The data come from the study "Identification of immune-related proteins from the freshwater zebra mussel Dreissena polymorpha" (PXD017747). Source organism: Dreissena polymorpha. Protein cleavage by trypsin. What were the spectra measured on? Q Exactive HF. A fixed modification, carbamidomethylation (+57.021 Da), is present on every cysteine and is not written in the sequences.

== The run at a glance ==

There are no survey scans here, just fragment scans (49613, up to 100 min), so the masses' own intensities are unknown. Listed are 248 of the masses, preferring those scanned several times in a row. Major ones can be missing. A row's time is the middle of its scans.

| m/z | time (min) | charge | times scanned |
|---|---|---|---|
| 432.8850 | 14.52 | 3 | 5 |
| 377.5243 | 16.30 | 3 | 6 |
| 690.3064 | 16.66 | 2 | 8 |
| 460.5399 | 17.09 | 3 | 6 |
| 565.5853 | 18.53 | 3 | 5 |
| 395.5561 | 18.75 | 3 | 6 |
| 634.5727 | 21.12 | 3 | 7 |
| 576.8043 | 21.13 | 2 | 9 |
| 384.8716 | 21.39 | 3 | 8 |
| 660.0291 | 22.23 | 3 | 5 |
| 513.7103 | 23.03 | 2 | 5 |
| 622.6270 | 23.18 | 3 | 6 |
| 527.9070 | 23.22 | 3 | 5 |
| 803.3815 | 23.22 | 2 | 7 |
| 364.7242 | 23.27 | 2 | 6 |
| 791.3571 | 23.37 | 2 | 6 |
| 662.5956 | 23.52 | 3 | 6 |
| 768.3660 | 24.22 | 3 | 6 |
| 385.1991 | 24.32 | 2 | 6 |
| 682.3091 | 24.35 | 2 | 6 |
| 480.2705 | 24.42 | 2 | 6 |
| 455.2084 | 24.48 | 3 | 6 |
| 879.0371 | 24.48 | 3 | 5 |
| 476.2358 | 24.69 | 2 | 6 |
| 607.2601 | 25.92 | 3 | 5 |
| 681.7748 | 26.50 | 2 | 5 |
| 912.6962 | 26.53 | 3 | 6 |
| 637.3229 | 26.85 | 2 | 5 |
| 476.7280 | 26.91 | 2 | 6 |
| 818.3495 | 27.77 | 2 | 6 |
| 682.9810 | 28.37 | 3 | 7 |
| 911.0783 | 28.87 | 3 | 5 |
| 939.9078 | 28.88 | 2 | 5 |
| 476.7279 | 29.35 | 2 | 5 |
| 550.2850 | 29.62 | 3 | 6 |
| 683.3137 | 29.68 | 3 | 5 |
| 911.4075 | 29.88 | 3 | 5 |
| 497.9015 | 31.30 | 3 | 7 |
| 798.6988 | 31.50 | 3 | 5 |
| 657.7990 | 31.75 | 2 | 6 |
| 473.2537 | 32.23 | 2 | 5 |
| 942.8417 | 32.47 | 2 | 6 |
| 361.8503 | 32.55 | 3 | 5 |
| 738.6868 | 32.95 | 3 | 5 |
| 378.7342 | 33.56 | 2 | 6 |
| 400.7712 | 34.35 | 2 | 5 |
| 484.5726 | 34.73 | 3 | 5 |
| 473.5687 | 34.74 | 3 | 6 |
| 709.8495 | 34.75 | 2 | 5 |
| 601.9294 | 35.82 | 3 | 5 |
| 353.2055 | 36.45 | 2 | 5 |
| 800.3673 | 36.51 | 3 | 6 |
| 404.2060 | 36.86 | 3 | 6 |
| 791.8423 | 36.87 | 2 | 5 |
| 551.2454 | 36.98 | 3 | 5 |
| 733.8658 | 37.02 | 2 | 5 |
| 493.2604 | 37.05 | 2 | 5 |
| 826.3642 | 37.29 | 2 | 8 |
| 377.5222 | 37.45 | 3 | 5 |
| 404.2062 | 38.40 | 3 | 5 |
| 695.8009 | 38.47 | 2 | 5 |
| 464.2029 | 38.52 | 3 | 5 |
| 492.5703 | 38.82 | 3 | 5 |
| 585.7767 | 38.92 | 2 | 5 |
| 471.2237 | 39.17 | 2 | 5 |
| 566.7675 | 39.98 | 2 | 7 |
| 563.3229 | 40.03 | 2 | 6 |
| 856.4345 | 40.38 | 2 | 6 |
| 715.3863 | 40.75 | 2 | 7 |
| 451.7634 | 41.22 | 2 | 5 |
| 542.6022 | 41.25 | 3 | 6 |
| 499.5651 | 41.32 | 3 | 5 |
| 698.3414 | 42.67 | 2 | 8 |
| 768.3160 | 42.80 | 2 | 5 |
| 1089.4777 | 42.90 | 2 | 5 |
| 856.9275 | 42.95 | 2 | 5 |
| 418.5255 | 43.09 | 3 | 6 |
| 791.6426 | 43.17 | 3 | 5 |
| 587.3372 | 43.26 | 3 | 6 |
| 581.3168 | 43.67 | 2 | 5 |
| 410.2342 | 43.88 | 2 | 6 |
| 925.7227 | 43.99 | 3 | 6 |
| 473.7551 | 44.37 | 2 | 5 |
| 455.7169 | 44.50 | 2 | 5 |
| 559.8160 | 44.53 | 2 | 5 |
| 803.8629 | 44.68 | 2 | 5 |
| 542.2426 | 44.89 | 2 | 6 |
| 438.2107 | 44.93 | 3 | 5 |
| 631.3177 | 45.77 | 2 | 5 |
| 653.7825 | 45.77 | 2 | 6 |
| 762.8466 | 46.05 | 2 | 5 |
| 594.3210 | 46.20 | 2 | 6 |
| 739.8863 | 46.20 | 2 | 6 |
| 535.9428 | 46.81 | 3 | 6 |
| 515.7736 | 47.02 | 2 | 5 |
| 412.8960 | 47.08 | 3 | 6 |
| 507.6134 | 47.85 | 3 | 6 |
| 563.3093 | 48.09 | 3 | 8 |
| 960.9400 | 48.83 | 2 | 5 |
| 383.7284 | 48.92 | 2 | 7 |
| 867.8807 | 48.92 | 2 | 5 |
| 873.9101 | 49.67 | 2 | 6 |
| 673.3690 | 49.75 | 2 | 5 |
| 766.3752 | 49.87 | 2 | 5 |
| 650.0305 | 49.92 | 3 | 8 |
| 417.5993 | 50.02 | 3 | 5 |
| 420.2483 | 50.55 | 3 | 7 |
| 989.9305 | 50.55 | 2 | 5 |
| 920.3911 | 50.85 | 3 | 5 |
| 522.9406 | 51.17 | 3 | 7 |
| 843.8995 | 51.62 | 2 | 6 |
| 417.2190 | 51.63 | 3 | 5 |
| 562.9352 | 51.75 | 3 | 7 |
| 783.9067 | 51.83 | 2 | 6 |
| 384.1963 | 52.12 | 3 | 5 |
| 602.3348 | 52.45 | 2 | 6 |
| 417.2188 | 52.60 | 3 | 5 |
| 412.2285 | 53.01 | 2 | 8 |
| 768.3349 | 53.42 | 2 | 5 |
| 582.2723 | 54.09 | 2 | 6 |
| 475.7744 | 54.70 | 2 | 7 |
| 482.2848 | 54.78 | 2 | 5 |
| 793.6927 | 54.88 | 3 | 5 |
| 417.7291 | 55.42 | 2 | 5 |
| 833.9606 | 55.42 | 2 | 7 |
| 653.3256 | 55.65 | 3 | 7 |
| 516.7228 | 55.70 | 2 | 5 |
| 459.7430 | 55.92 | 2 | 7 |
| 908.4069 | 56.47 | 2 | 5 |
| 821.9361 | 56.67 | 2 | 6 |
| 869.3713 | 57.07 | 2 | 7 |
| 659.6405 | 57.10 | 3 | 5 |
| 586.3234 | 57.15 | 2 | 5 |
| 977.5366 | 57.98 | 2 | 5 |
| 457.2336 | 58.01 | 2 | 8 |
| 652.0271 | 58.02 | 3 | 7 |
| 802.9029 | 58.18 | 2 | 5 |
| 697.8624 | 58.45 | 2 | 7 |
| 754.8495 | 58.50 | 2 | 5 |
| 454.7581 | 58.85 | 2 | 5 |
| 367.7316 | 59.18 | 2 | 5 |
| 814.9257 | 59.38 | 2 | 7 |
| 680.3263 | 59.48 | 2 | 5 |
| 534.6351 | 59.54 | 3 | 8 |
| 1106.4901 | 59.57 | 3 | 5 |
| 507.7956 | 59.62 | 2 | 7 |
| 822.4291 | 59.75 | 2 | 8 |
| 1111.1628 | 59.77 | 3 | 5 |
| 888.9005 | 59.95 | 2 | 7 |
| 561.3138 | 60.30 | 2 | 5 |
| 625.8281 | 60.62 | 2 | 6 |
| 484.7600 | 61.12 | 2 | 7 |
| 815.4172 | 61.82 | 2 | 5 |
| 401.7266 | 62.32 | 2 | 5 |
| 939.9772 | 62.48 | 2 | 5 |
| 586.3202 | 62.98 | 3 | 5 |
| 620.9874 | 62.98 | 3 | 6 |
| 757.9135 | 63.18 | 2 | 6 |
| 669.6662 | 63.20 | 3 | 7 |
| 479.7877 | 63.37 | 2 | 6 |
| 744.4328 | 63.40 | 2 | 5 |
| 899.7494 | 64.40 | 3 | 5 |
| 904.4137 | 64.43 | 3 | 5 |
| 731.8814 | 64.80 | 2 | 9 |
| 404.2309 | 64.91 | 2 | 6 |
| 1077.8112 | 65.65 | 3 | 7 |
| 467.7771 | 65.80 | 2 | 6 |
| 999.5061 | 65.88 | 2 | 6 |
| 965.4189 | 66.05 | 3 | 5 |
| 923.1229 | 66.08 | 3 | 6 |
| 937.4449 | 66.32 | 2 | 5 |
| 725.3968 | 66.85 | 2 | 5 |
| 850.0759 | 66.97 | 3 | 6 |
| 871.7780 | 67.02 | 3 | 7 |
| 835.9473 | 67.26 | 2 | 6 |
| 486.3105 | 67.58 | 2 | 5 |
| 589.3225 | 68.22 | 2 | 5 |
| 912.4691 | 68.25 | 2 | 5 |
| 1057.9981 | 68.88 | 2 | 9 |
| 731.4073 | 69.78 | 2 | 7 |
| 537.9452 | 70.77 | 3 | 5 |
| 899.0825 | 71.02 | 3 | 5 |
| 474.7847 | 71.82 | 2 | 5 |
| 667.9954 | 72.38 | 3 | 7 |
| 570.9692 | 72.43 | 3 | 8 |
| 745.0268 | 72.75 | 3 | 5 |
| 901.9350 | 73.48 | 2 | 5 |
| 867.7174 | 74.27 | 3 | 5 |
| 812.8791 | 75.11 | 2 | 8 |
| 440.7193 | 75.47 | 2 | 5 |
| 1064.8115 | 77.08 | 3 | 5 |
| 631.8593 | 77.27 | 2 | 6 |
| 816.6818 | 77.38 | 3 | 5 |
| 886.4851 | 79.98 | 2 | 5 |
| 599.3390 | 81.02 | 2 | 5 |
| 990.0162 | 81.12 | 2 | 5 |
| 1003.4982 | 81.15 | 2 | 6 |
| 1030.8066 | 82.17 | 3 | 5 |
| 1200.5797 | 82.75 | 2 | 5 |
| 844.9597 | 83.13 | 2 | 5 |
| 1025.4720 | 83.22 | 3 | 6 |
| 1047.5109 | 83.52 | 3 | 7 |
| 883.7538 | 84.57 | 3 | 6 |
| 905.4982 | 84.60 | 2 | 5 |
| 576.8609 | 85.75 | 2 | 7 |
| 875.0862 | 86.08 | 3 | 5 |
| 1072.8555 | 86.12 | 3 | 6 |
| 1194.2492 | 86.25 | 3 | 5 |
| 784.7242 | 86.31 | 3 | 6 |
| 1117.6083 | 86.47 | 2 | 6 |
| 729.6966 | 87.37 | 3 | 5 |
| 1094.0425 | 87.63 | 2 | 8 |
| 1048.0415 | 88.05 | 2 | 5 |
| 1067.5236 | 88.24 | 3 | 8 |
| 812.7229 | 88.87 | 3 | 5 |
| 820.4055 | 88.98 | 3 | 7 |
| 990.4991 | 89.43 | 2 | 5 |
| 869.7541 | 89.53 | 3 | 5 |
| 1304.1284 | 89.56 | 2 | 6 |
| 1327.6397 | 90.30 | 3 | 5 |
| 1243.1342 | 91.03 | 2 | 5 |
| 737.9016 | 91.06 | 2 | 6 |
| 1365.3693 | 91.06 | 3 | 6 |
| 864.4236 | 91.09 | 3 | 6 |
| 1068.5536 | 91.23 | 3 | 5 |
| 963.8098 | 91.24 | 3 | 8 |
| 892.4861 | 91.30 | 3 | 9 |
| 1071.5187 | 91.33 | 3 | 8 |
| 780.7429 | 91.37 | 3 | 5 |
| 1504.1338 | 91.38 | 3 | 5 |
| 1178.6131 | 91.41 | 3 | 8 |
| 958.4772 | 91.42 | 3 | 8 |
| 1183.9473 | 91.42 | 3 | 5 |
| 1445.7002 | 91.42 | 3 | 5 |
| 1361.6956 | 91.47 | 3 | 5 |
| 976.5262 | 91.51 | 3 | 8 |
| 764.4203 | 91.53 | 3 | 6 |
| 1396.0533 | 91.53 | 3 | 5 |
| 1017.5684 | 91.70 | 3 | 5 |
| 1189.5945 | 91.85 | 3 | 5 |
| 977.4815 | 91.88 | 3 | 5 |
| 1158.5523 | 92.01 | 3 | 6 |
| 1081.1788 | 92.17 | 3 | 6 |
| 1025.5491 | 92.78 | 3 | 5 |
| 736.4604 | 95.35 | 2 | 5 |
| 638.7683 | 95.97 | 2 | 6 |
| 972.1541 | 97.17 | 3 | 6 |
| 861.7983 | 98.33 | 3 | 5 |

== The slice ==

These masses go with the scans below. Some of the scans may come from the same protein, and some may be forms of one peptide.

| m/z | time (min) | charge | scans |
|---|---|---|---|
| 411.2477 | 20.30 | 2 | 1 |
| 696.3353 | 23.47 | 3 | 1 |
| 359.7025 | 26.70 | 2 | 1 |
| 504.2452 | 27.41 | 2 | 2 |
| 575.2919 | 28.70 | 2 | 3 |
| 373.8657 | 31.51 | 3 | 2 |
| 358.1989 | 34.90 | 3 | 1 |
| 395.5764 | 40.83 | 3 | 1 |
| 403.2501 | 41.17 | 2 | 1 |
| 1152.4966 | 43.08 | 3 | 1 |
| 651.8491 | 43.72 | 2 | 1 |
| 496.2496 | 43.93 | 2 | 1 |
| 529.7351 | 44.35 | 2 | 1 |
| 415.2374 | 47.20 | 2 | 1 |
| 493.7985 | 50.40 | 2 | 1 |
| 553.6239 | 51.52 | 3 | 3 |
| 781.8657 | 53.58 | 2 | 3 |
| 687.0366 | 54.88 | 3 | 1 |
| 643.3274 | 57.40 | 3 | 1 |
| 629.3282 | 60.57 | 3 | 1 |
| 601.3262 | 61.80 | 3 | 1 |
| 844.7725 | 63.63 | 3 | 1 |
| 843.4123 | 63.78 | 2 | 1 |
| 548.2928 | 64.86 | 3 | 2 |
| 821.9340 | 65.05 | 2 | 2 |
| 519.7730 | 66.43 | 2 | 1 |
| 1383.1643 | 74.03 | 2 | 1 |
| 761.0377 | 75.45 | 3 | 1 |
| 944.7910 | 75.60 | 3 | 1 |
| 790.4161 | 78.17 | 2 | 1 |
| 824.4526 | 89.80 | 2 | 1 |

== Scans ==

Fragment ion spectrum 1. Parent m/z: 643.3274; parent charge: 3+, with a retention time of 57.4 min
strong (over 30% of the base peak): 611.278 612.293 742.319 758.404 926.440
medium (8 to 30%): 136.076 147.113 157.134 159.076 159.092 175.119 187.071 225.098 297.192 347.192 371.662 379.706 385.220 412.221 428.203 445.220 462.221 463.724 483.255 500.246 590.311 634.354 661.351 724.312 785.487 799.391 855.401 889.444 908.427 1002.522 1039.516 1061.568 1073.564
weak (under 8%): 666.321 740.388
Assignments: 147.113 y1, 159.076 internal DA-CO, 187.071 internal DA, 225.098 b2, 297.192 internal PAK, 347.192 y3, 371.662 b7²⁺, 379.706 y7²⁺, 412.221 internal PAKD, 428.203 b8²⁺, 445.220 y8²⁺, 462.221 y4, 463.724 b9²⁺, 483.255 internal PAKDA, 590.311 y5, 611.278 b6, 661.351 y6, 724.312 b7-H2O, 740.388 y7-H2O, 742.319 b7, 758.404 y7, 855.401 b8, 889.444 y8, 908.427 b9-H2O, 926.440 b9, 1002.522 y9, 1039.516 b10, 1073.564 y10
Suggested sequence: HSSVEAMLAIMPAKDAEK, probability 0.75

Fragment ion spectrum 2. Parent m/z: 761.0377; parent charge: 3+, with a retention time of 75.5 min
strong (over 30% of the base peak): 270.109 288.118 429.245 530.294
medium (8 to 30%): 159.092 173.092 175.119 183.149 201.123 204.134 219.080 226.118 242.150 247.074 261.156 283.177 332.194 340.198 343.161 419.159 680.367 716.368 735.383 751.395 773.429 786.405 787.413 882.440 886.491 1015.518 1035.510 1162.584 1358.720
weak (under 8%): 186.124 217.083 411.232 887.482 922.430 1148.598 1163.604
Assignments: 159.092 immonium W, 173.092 b2, 186.124 y2-H2O, 204.134 y2, 217.083 internal TD, 219.080 internal DM-CO, 226.118 internal PAG, 247.074 internal DM, 261.156 y3, 270.109 b3-H2O, 283.177 internal PGK, 288.118 b3, 332.194 y4, 340.198 internal GPGK, 419.159 b4, 429.245 y5, 530.294 y6, 716.368 y7, 751.395 y15²⁺, 787.413 y8, 882.440 y17²⁺, 886.491 y9, 1015.518 y10, 1162.584 y11
Suggested sequence: ATDMVFDGPGKFEVAWTPAGGK, probability 0.99

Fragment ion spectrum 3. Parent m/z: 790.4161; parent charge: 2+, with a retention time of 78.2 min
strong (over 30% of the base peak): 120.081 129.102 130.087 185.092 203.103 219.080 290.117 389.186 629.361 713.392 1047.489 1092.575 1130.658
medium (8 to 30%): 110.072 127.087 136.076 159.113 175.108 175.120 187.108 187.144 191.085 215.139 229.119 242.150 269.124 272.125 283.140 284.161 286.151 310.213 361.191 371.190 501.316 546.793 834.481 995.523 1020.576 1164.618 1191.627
Assignments: 120.081 immonium F, 129.102 y1-H2O, 130.087 y1-NH3, 191.085 a2, 219.080 b2, 290.117 b3, 361.191 a4, 389.186 b4, 546.793 y10²⁺, 995.523 y9, 1092.575 y10
Suggested sequence: SMAVVPPISMATTFK, probability 0.90

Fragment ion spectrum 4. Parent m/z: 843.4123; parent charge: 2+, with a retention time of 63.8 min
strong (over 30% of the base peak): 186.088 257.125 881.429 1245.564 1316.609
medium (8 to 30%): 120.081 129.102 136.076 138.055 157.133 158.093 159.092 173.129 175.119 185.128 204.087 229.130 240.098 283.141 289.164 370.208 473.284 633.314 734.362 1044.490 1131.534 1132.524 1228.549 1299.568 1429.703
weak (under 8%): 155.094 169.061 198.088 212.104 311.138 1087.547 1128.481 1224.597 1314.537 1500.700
Assignments: 120.081 immonium F, 136.076 immonium Y, 157.133 internal AI-CO, 158.093 a2, 169.061 b2-NH3, 175.119 y1, 185.128 internal AI, 186.088 b2, 229.130 a3, 240.098 b3-NH3, 257.125 b3, 289.164 y2, 311.138 internal YF, 370.208 b4, 473.284 y4, 633.314 y5, 734.362 y6, 881.429 y7, 1044.490 y8, 1131.534 y9, 1228.549 y10-NH3, 1245.564 y10, 1299.568 y11-NH3, 1316.609 y11, 1429.703 y12
Suggested sequence: NAAIANSYFTCAINR, probability 0.90

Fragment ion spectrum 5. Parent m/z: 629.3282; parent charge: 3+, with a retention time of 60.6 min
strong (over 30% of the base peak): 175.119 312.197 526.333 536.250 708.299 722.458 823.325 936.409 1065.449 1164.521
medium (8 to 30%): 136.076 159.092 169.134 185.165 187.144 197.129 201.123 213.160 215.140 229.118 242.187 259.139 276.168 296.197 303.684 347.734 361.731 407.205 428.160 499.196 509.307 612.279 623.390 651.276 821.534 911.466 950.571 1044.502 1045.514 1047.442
Assignments: 169.134 internal PV-CO, 175.119 y1, 197.129 internal PV, 201.123 internal VE-CO, 229.118 internal VE, 242.187 b2, 259.139 y2-NH3, 276.168 y2, 296.197 internal PVV, 303.684 b6-NH3²⁺, 312.197 b6²⁺, 361.731 b7²⁺, 407.205 y3, 509.307 b5-NH3, 526.333 b5, 536.250 y4, 623.390 b6, 651.276 y5, 708.299 y6, 722.458 b7, 821.534 b8, 823.325 y7, 936.409 y8, 950.571 b9, 1047.442 y9-H2O, 1065.449 y9, 1164.521 y10
Suggested sequence: IKVANPVVELDGDEMTR, probability 0.99

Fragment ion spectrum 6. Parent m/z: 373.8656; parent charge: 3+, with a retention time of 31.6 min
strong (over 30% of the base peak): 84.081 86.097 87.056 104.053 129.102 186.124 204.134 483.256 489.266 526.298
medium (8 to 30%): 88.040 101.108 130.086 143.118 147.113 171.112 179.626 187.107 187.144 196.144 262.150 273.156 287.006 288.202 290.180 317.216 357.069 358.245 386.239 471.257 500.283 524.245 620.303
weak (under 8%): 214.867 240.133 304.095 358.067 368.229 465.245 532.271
Assignments: 84.081 immonium K-NH3, 86.097 immonium L/I, 87.056 immonium N, 88.040 immonium D, 101.108 a1, 104.053 immonium M, 129.102 y1-H2O, 130.086 y1-NH3, 143.118 internal GL-CO, 147.113 y1, 171.112 internal GL, 186.124 b2, 187.107 y2-NH3, 204.134 y2, 273.156 b3, 304.095 internal MDG, 317.216 y3, 358.245 a4, 368.229 b4-H2O, 386.239 b4, 471.257 y5-H2O, 483.256 b5-NH3, 489.266 y5, 500.283 b5, 620.303 y6
Suggested sequence: KGSINMDGLGK, probability 0.99

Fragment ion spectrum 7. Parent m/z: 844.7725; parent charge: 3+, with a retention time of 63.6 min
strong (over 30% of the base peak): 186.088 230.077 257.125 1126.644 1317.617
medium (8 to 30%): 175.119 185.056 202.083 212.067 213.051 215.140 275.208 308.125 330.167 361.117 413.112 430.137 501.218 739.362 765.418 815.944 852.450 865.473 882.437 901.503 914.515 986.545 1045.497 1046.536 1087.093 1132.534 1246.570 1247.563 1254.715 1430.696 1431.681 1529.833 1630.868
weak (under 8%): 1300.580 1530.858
Assignments: 186.088 internal QG, 202.083 a2, 212.067 b2-H2O, 213.051 b2-NH3, 230.077 b2, 257.125 internal QGA, 275.208 y2, 330.167 internal SIE, 361.117 b3, 430.137 b4-H2O, 765.418 y14²⁺, 815.944 y15²⁺, 865.473 y16²⁺, 901.503 y8, 986.545 y18²⁺, 1126.644 y10, 1132.534 b10-H2O, 1254.715 y12, 1317.617 b12-H2O, 1529.833 y14, 1630.868 y15
Suggested sequence: DNMSIEIVTFQGAPKPSEEAIKK, probability 0.90

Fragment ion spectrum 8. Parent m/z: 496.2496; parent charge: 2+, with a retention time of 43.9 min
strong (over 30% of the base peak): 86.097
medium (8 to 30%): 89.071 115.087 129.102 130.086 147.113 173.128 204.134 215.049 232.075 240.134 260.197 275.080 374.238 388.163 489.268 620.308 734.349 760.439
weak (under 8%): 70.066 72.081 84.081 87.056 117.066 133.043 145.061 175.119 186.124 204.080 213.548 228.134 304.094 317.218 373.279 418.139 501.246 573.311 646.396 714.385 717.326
Relative to scan 6, the neutral mass is about 128.09 Da lighter. Shared peaks include scan 6's y1, y2, y3, y5 and y6. Shifted by that mass: scan 6's b3 to 145.061 (b2 here).
Assignments: 84.081 immonium K-NH3, 86.097 immonium L/I, 87.056 immonium N, 117.066 a2, 129.102 y1-H2O, 130.086 y1-NH3, 145.061 b2, 147.113 y1, 186.124 y2-H2O, 204.134 y2, 228.134 internal IN, 240.134 b3-H2O, 304.094 internal MDG, 317.218 y3, 374.238 y4, 418.139 internal NMDG, 489.268 y5, 620.308 y6, 717.326 y7-NH3, 734.349 y7
Suggested sequence: GSINMDGLGK, probability 0.99

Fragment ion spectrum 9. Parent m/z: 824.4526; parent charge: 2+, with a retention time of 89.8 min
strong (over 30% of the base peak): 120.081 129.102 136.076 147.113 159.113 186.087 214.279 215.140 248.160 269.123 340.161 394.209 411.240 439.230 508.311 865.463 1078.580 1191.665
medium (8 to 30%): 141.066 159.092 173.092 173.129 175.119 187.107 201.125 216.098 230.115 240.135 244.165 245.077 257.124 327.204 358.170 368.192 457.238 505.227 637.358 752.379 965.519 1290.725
Assignments: 120.081 immonium F, 129.102 y1-H2O, 147.113 y1, 173.092 internal AT, 173.129 internal TV-CO, 186.087 b3, 201.125 internal TV, 215.140 internal IT, 245.077 internal DE, 248.160 y2, 257.124 b4, 327.204 internal VIN, 340.161 b5-H2O, 358.170 b5, 439.230 b6-H2O, 457.238 b6, 505.227 internal LDEF, 508.311 y4, 637.358 y5, 752.379 y6, 865.463 y7, 1078.580 y9, 1191.665 y10, 1290.725 y11
Suggested sequence: GGAATVINVLDEFITK, probability 0.99

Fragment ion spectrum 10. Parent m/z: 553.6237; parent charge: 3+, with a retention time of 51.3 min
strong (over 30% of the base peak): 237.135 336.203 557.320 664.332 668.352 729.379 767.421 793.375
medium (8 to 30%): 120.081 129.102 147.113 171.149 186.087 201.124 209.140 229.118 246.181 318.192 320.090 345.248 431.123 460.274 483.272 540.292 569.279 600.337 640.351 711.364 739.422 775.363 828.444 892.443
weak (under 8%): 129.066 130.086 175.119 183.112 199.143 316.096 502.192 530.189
Assignments: 120.081 immonium F, 129.102 y1-H2O, 130.086 y1-NH3, 147.113 y1, 171.149 internal VV-CO, 186.087 internal GQ, 199.143 internal VV, 201.124 internal VE-CO, 209.140 a2, 229.118 internal VE, 237.135 b2, 246.181 y2, 318.192 b3-H2O, 320.090 internal GM(ox)D, 336.203 b3, 345.248 y3, 460.274 y4, 483.272 b4, 540.292 b5, 600.337 y6-CH4SO, 640.351 a6, 664.332 y6, 668.352 b6, 729.379 y7-CH4SO, 739.422 a7, 767.421 b7, 775.363 y7-H2O, 793.375 y7, 828.444 y8-CH4SO, 892.443 y8
Suggested sequence: HVVFGQVVEGM(ox)DVVK, probability 0.99

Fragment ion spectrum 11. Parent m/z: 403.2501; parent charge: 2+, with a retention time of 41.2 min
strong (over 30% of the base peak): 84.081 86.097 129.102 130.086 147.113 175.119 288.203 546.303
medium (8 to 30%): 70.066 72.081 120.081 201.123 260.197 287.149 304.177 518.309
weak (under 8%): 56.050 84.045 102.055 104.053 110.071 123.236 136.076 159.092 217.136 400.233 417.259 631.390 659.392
Assignments: no assignments
Suggested sequence: none found

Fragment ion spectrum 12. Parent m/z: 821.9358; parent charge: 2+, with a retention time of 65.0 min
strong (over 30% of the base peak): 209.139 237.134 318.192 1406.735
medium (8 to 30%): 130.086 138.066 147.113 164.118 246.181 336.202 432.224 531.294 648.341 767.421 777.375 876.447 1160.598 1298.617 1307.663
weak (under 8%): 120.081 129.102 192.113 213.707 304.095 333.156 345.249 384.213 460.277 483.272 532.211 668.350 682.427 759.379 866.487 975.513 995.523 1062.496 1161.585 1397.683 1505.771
Compared with scan 10, the neutral mass is about 15.99 Da lighter. The peaks in common include scan 10's b3, b4, b6, b7, y1, y2, y3 and y4. Shifted by that mass: that scan's y6 to 648.341, y7 to 777.375, y8 to 876.447.
Assignments: 120.081 immonium F, 129.102 y1-H2O, 130.086 y1-NH3, 147.113 y1, 209.139 a2, 237.134 b2, 246.181 y2, 304.095 internal GMD, 318.192 b3-H2O, 333.156 internal FGQ, 336.202 b3, 345.249 y3, 384.213 b7²⁺, 432.224 internal VFGQ, 460.277 y4, 483.272 b4, 648.341 y6, 668.350 b6, 759.379 y7-H2O, 767.421 b7, 777.375 y7, 866.487 b8, 876.447 y8, 975.513 y9, 995.523 b9, 1160.598 y11, 1298.617 b12, 1307.663 y12, 1397.683 b13, 1406.735 y13
Suggested sequence: HVVFGQVVEGMDVVK, probability 0.99

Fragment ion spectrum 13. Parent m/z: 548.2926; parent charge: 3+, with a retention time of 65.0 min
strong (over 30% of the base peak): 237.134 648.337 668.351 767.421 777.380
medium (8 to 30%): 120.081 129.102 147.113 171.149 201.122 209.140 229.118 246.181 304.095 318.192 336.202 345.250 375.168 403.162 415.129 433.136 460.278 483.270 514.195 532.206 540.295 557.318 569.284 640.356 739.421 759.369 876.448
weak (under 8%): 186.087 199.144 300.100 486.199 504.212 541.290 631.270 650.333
The same neutral mass as scan 12, at another charge and at about the same time. Recurring here: that scan's b7, y1, y2, y3, y4, y6, y7 and y8.
Assignments: 120.081 immonium F, 129.102 y1-H2O, 147.113 y1, 171.149 internal VV-CO, 186.087 internal GQ, 199.144 internal VV, 201.122 internal VE-CO, 209.140 a2, 229.118 internal VE, 237.134 b2, 246.181 y2, 304.095 internal GMD, 318.192 b3-H2O, 336.202 b3, 345.250 y3, 403.162 internal GMDV, 433.136 internal EGMD, 460.278 y4, 483.270 b4, 540.295 b5, 640.356 a6, 648.337 y6, 650.333 b6-H2O, 668.351 b6, 739.421 a7, 759.369 y7-H2O, 767.421 b7, 777.380 y7, 876.448 y8
Suggested sequence: HVVFGQVVEGMDVVK, probability 0.99

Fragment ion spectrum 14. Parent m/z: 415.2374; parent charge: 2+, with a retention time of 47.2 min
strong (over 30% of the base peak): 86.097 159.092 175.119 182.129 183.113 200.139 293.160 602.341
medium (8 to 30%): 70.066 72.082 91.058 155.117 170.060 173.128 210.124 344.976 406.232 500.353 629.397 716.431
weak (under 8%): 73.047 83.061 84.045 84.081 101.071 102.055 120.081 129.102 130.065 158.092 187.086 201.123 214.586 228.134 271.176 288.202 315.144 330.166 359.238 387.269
Assignments: 72.082 immonium V, 84.045 immonium Q-NH3, 86.097 immonium L/I, 101.071 a1, 158.092 y1-NH3, 159.092 immonium W, 175.119 y1, 200.139 a2, 210.124 b2-H2O, 228.134 b2, 271.176 y2-NH3, 288.202 y2, 293.160 y5-NH3²⁺, 315.144 internal WGA, 359.238 y3, 406.232 precursor-H2O²⁺, 602.341 y5
Suggested sequence: QVWGALR, probability 0.60
Apparently also in the isolation window: LSEILVR (2+, m/z 415.26): 201.123 b2, 330.166 b3, 387.269 y3, 500.353 y4, 629.397 y5, 716.431 y6

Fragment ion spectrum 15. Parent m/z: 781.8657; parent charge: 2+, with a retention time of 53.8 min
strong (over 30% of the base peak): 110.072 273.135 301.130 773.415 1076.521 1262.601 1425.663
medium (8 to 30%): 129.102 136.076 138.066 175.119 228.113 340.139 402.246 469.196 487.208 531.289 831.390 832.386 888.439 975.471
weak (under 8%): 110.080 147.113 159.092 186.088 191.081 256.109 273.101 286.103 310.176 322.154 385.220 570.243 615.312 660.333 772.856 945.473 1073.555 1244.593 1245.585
Assignments: 110.072 immonium H, 136.076 immonium Y, 159.092 immonium W, 175.119 y1, 273.135 a2, 301.130 b2, 385.220 y3-NH3, 402.246 y3, 469.196 b3-H2O, 487.208 b3, 531.289 y4, 570.243 b4-H2O, 660.333 y5, 772.856 precursor-H2O²⁺, 773.415 y6, 888.439 y7, 975.471 y8, 1076.521 y9, 1244.593 y10-H2O, 1245.585 y10-NH3, 1262.601 y10, 1425.663 y11
Suggested sequence: HYWTSDIEENIR, probability 0.99

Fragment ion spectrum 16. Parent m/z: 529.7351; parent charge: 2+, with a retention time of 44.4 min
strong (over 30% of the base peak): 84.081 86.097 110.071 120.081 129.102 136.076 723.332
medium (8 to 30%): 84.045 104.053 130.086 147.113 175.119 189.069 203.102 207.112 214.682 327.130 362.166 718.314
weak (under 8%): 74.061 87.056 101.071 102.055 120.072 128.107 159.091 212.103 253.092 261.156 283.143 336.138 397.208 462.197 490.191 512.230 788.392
Assignments: 84.081 immonium K-NH3, 87.056 immonium N, 104.053 immonium M, 120.081 immonium F, 129.102 y1-H2O, 130.086 y1-NH3, 136.076 immonium Y, 147.113 y1, 189.069 b2, 212.103 internal PN, 327.130 internal PND, 336.138 b3, 362.166 y6²⁺, 397.208 y3, 490.191 internal PNDY, 512.230 y4, 723.332 y6
Suggested sequence: MGFPNDYSK, probability 0.75

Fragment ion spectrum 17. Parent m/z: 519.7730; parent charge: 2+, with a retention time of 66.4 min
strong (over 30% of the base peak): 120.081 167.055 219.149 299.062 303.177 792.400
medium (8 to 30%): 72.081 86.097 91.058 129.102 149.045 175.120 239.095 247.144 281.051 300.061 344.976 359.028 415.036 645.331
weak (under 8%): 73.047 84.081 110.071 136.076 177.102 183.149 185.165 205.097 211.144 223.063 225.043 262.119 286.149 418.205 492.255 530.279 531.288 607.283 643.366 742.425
Assignments: 72.081 immonium V, 86.097 immonium L/I, 120.081 immonium F, 175.120 y1, 219.149 a2, 247.144 b2, 262.119 internal FN, 286.149 y2-NH3, 303.177 y2, 418.205 y3, 531.288 y4, 645.331 y5, 792.400 y6
Suggested sequence: FVFNLDQR, probability 0.99

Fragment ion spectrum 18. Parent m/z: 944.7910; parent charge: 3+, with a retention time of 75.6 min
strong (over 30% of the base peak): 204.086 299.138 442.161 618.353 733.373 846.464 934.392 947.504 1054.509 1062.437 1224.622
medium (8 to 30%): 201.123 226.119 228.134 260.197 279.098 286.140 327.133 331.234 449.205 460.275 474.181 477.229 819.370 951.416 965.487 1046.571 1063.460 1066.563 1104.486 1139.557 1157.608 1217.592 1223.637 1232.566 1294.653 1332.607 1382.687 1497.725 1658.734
Assignments: 201.123 internal VT, 228.134 internal QV, 260.197 y2, 279.098 internal YD, 286.140 internal DLG, 299.138 a2, 327.133 b2, 331.234 y3, 442.161 b3, 449.205 internal YDLG, 460.275 y4, 618.353 y6, 733.373 y7, 846.464 y8, 947.504 y9, 1046.571 y10, 1054.509 y19²⁺, 1139.557 y21²⁺, 1157.608 y11-NH3, 1658.734 b14
Suggested sequence: YYDLGLPYRDATDDQVTIDSAEAIK, probability 0.99

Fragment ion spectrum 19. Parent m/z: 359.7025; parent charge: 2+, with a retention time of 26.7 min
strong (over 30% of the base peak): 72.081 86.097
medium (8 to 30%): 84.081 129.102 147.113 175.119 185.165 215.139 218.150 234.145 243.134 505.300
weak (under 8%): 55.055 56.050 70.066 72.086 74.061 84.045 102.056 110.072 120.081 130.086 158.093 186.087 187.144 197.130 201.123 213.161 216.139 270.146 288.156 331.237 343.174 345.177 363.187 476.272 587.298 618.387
Assignments: no assignments
Suggested sequence: no reliable match

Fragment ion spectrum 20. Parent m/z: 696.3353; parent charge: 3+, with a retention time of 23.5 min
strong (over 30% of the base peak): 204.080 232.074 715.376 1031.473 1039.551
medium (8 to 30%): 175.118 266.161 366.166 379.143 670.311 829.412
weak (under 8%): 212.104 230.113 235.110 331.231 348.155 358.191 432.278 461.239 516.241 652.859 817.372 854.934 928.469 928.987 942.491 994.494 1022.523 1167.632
Assignments: 175.118 y1, 204.080 a2, 212.104 internal NP, 232.074 b2, 235.110 internal FS, 266.161 internal HK, 358.191 y6²⁺, 379.143 b3, 652.859 y11²⁺, 715.376 y6, 829.412 y7, 854.934 y15²⁺, 928.469 y16²⁺, 942.491 y8, 1022.523 y9-NH3, 1039.551 y9, 1167.632 y10
Suggested sequence: CAFSTTDHKPINPGEKER, probability 0.99

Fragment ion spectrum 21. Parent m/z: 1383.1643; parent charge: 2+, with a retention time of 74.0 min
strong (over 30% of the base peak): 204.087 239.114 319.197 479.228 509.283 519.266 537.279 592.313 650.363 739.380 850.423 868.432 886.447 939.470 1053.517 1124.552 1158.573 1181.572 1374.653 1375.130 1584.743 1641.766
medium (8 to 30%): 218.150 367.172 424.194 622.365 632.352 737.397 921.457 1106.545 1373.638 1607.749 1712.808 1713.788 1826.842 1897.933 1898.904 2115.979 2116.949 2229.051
Assignments: 218.150 y2, 239.114 b2, 319.197 y3, 367.172 b4, 424.194 b5, 479.228 y4, 509.283 a6, 519.266 b6-H2O, 537.279 b6, 592.313 y5, 622.365 a7, 632.352 b7-H2O, 650.363 b7, 737.397 b8, 739.380 y6, 850.423 b9-H2O, 868.432 b9, 886.447 y7, 921.457 b10-H2O, 939.470 b10, 1053.517 b11, 1106.545 b12-H2O, 1124.552 b12, 1158.573 y10, 1181.572 b13, 1373.638 y12, 1374.653 precursor-NH3²⁺, 1584.743 y14, 1607.749 b17, 1641.766 y15, 1712.808 y16, 1826.842 y17, 2115.979 y20, 2229.051 y21
Suggested sequence: HTGAGILSMANAGPNTNGSQFFLCTAK, probability 0.99

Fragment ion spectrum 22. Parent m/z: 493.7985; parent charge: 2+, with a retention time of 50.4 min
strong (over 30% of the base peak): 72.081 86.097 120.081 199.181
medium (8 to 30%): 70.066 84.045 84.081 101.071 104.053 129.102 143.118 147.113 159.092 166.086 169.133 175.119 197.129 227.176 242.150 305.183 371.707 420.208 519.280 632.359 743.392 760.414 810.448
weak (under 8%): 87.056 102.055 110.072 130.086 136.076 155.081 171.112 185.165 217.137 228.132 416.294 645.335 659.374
Assignments: 72.081 immonium V, 84.045 immonium Q-NH3, 84.081 immonium K-NH3, 86.097 immonium L/I, 101.071 immonium Q, 129.102 y1-H2O, 130.086 y1-NH3, 147.113 y1, 199.181 a2, 227.176 b2, 242.150 internal LQ, 305.183 y3, 371.707 y7-H2O²⁺, 420.208 y4, 519.280 y5, 632.359 y6, 743.392 y7-NH3, 760.414 y7
Suggested sequence: LLQIVDSAK, probability 0.99

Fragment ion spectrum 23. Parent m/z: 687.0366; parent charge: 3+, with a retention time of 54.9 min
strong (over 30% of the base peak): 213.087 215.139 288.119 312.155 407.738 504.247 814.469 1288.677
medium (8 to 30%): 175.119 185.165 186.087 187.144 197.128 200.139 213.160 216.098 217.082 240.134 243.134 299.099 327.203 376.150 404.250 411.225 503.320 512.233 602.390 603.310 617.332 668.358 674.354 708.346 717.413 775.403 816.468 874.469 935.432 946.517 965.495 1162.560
Assignments: 197.128 internal VP, 213.087 internal PD, 215.139 a2, 217.082 internal SE, 243.134 b2, 288.119 internal SEA, 312.155 b3-H2O, 376.150 internal PDY, 404.250 y3, 407.738 y7²⁺, 411.225 internal VPDV, 503.320 y4, 504.247 internal KPDY, 512.233 b5-H2O, 602.390 y5, 668.358 internal PDVVKE, 717.413 y6, 814.469 y7, 965.495 b9-H2O, 1288.677 y11
Suggested sequence: ELSEAIKPDYVPDVVKEK, probability 0.90

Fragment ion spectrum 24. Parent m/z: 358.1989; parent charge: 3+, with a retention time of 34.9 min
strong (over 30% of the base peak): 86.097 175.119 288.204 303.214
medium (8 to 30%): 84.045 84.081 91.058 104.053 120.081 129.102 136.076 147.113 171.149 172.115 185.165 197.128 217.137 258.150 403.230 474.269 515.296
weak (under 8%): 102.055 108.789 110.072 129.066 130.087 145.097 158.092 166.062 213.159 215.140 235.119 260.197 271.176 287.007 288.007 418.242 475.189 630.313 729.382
Assignments: 84.081 immonium K-NH3, 86.097 immonium L/I, 104.053 immonium M, 158.092 y1-NH3, 175.119 y1, 185.165 internal LV-CO, 213.159 internal LV, 217.137 a2, 258.150 y4²⁺, 303.214 y2, 418.242 y3, 515.296 y4, 630.313 y5, 729.382 y6
Suggested sequence: MLVVDPDKR, probability 0.99

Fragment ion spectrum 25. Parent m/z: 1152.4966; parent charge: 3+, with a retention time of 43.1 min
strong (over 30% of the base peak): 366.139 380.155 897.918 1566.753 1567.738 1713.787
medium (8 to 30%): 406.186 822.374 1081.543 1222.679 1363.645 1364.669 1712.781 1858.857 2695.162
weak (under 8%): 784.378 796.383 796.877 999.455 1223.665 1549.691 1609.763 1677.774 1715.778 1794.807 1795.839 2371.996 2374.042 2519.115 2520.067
Assignments: no assignments
Suggested sequence: unidentified

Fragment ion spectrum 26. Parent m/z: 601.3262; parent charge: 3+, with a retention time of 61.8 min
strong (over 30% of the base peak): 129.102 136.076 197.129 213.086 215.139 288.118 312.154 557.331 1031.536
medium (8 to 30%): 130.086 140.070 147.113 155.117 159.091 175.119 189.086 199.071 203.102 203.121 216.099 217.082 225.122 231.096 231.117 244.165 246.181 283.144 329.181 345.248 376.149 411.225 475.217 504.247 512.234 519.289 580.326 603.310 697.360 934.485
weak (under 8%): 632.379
Compared with scan 23, this peptide measures about 257.13 Da lighter. Moved by the same mass: scan 23's y4 to 246.181 (y2 here), y7 to 557.331 (y5 here), y11 to 1031.536 (y9 here).
Assignments: 129.102 y1-H2O, 130.086 y1-NH3, 136.076 immonium Y, 147.113 y1, 189.086 internal SE-CO, 197.129 internal VP, 199.071 internal SE-H2O, 213.086 internal PD, 215.139 a2, 217.082 internal SE, 225.122 b2-H2O, 246.181 y2, 288.118 internal SEA, 312.154 b3-H2O, 345.248 y3, 376.149 internal PDY, 411.225 internal VPDV, 475.217 internal PDYV, 504.247 internal KPDY, 512.234 b5-H2O, 557.331 y5, 580.326 y10²⁺, 934.485 y8, 1031.536 y9
Suggested sequence: ELSEAIKPDYVPDVVK, probability 0.90

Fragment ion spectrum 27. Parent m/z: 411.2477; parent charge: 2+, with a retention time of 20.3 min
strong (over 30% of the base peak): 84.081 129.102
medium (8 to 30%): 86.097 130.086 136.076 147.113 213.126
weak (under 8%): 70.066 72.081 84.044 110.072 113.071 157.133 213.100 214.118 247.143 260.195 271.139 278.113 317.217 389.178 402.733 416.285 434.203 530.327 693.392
Assignments: 72.081 immonium V, 84.081 immonium K-NH3, 86.097 immonium L/I, 129.102 y1-H2O, 130.086 y1-NH3, 136.076 immonium Y, 147.113 y1, 260.195 y2, 271.139 internal NVG, 317.217 y3, 389.178 b3-NH3, 402.733 precursor-NH3²⁺, 416.285 y4, 434.203 internal YNVG, 530.327 y5, 693.392 y6
Suggested sequence: KYNVGIK, probability 0.99

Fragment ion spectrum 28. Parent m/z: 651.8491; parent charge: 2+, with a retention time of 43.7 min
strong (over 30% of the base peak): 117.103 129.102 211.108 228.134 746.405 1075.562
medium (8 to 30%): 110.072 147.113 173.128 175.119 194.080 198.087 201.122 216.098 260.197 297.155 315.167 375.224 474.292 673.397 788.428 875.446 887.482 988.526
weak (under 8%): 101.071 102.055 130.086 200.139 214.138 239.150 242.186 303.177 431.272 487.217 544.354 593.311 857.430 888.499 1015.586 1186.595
Assignments: no assignments
Suggested sequence: no reliable match

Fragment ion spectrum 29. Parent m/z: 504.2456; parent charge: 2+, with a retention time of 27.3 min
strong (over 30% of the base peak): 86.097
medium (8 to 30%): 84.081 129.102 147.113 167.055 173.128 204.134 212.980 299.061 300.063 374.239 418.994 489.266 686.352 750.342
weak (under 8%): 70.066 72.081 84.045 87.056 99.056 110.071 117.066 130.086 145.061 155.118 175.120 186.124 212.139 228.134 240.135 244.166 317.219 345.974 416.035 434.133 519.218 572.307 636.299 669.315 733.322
Relative to scan 8, the neutral mass is about 15.99 Da heavier. The peaks in common include scan 8's b2, y1, y2, y3, y4 and y5. Moved by the same mass: scan 8's y6 to 636.299, y7 to 750.342.
Assignments: 84.081 immonium K-NH3, 86.097 immonium L/I, 87.056 immonium N, 117.066 a2, 129.102 y1-H2O, 130.086 y1-NH3, 145.061 b2, 147.113 y1, 186.124 y2-H2O, 204.134 y2, 228.134 internal IN, 240.135 b3-H2O, 317.219 y3, 374.239 y4, 434.133 internal NM(ox)DG, 489.266 y5, 519.218 b5, 572.307 y6-CH4SO, 636.299 y6, 733.322 y7-NH3, 750.342 y7
Suggested sequence: GSINM(ox)DGLGK, probability 0.99

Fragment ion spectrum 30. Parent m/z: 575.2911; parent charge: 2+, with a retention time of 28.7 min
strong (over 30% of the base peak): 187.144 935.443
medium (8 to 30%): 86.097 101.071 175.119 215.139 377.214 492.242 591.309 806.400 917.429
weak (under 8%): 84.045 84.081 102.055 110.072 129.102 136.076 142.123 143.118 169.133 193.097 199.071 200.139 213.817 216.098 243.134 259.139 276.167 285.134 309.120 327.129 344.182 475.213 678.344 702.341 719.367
Assignments: 84.045 immonium E-H2O, 86.097 immonium L/I, 101.071 immonium Q, 102.055 immonium E, 175.119 y1, 187.144 a2, 215.139 b2, 216.098 internal SQ, 243.134 internal IE, 259.139 y2-NH3, 276.167 y2, 344.182 b3, 377.214 y3, 475.213 y4-NH3, 492.242 y4, 591.309 y5, 702.341 y6-NH3, 719.367 y6, 806.400 y7, 917.429 y8-H2O, 935.443 y8
Suggested sequence: TIESQVDTTR, probability 0.99

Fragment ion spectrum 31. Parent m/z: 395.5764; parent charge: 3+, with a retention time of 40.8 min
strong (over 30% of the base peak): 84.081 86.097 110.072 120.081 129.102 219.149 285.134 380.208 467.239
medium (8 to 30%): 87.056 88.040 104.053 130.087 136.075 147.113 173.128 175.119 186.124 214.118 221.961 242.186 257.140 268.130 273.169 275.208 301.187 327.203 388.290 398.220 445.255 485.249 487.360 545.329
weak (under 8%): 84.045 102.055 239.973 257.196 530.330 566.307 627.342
Assignments: 84.081 immonium K-NH3, 86.097 immonium L/I, 87.056 immonium N, 110.072 immonium H, 120.081 immonium F, 129.102 y1-H2O, 130.087 y1-NH3, 147.113 y1, 186.124 internal VN-CO, 214.118 internal VN, 242.186 internal LK, 257.140 a2, 257.196 y2-H2O, 275.208 y2, 285.134 b2, 327.203 internal NVL, 380.208 b3-H2O, 388.290 y3, 398.220 b3, 467.239 b4-H2O, 485.249 b4, 487.360 y4, 566.307 b5-H2O
Suggested sequence: HFLSVNVLKK, probability 0.99

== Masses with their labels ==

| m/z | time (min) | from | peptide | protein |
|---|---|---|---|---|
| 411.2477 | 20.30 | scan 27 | KYNVGIK | Isocitrate dehydrogenase [NADP] (A0A9D4NM55) |
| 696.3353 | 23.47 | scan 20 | CAFSTTDHKPINPGEKER | PPM-type phosphatase domain-containing protein (A0A9D4L4B5) |
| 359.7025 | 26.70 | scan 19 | unknown | - |
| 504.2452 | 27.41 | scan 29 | GSINM(ox)DGLGK | phosphoenolpyruvate carboxykinase (GTP) (A0A9D4E6I1) |
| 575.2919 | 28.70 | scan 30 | TIESQVDTTR | C1q domain-containing protein (A0A9D4DKK9) |
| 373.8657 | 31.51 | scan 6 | KGSINMDGLGK | phosphoenolpyruvate carboxykinase (GTP) (A0A9D4E6I1) |
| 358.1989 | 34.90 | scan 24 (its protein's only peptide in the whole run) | MLVVDPDKR | Stress-activated protein kinase JNK (A0A9D4RIJ2) (rests on one peptide) |
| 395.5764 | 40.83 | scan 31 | HFLSVNVLKK | Beta-hexosaminidase (A0A9D4MGN2) |
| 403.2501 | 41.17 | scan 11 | unknown | - |
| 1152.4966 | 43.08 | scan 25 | unknown | - |
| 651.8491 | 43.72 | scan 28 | unknown | - |
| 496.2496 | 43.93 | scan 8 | GSINMDGLGK | phosphoenolpyruvate carboxykinase (GTP) (A0A9D4E6I1) |
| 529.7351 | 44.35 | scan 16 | MGFPNDYSK (uncertain) | Beta-hexosaminidase (A0A9D4MGN2), if the peptide is right |
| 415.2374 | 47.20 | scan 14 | QVWGALR (uncertain) | Beta-hexosaminidase (A0A9D4MGN2), if the peptide is right |
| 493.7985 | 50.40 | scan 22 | LLQIVDSAK | Beta-hexosaminidase (A0A9D4MGN2) |
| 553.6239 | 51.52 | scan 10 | HVVFGQVVEGM(ox)DVVK | Peptidyl-prolyl cis-trans isomerase (A0A9D4RLG6) |
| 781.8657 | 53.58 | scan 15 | HYWTSDIEENIR | phosphoenolpyruvate carboxykinase (GTP) (A0A9D4E6I1) |
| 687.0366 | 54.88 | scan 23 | ELSEAIKPDYVPDVVKEK | Beta-ureidopropionase (A0A9D4RQZ1) |
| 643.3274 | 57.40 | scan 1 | HSSVEAMLAIMPAKDAEK (uncertain) | - |
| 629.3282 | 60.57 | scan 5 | IKVANPVVELDGDEMTR | Isocitrate dehydrogenase [NADP] (A0A9D4NM55) |
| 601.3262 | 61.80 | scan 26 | ELSEAIKPDYVPDVVK | Beta-ureidopropionase (A0A9D4RQZ1) |
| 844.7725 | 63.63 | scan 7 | DNMSIEIVTFQGAPKPSEEAIKK | PPM-type phosphatase domain-containing protein (A0A9D4L4B5) |
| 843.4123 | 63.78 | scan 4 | NAAIANSYFTCAINR | Beta-ureidopropionase (A0A9D4RQZ1) |
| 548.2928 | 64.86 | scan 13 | HVVFGQVVEGMDVVK | Peptidyl-prolyl cis-trans isomerase (A0A9D4RLG6) |
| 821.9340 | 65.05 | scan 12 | HVVFGQVVEGMDVVK | Peptidyl-prolyl cis-trans isomerase (A0A9D4RLG6) |
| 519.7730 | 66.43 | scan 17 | FVFNLDQR | Beta-hexosaminidase (A0A9D4MGN2) |
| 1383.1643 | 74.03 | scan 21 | HTGAGILSMANAGPNTNGSQFFLCTAK | Peptidyl-prolyl cis-trans isomerase (A0A9D4RLG6) |
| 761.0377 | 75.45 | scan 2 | ATDMVFDGPGKFEVAWTPAGGK | Isocitrate dehydrogenase [NADP] (A0A9D4NM55) |
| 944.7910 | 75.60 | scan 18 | YYDLGLPYRDATDDQVTIDSAEAIK | Isocitrate dehydrogenase [NADP] (A0A9D4NM55) |
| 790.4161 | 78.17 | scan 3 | SMAVVPPISMATTFK | cystathionine gamma-lyase (A0A9D4E7T7) |
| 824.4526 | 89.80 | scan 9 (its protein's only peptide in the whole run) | GGAATVINVLDEFITK | Adhesion G-protein coupled receptor D1-like (A0A9D4CNC6) (rests on one peptide) |

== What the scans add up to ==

- Scans 2, 5, 18 and 27: 4 peptides of Isocitrate dehydrogenase [NADP] (DPMN_020982, A0A9D4NM55). These scans cover residues 42-58, 79-110 and 179-200 of its 448 residues.
- Scans 4, 23 and 26: 3 peptides of Beta-ureidopropionase (DPMN_001585, A0A9D4RQZ1). These scans cover residues 273-287 and 367-384 of its 384 residues.
- Scans 6, 8, 15 and 29: 3 peptides of phosphoenolpyruvate carboxykinase (GTP) (DPMN_174514, A0A9D4E6I1). These scans cover residues 582-592 and 604-615 of its 650 residues.
- Scans 7 and 20: 2 peptides of PPM-type phosphatase domain-containing protein (DPMN_093680, A0A9D4L4B5). These scans cover residues 162-179 and 286-308 of its 394 residues.
- Scans 10, 12, 13 and 21: 2 peptides of Peptidyl-prolyl cis-trans isomerase (DPMN_034982, A0A9D4RLG6). These scans cover residues 92-118 and 126-140 of its 164 residues.
- Scans 17, 22 and 31: 3 peptides of Beta-hexosaminidase (DPMN_038219, A0A9D4MGN2). These scans cover residues 63-70, 213-222 and 392-400 of its 559 residues. Scans 14 and 16 may belong here too.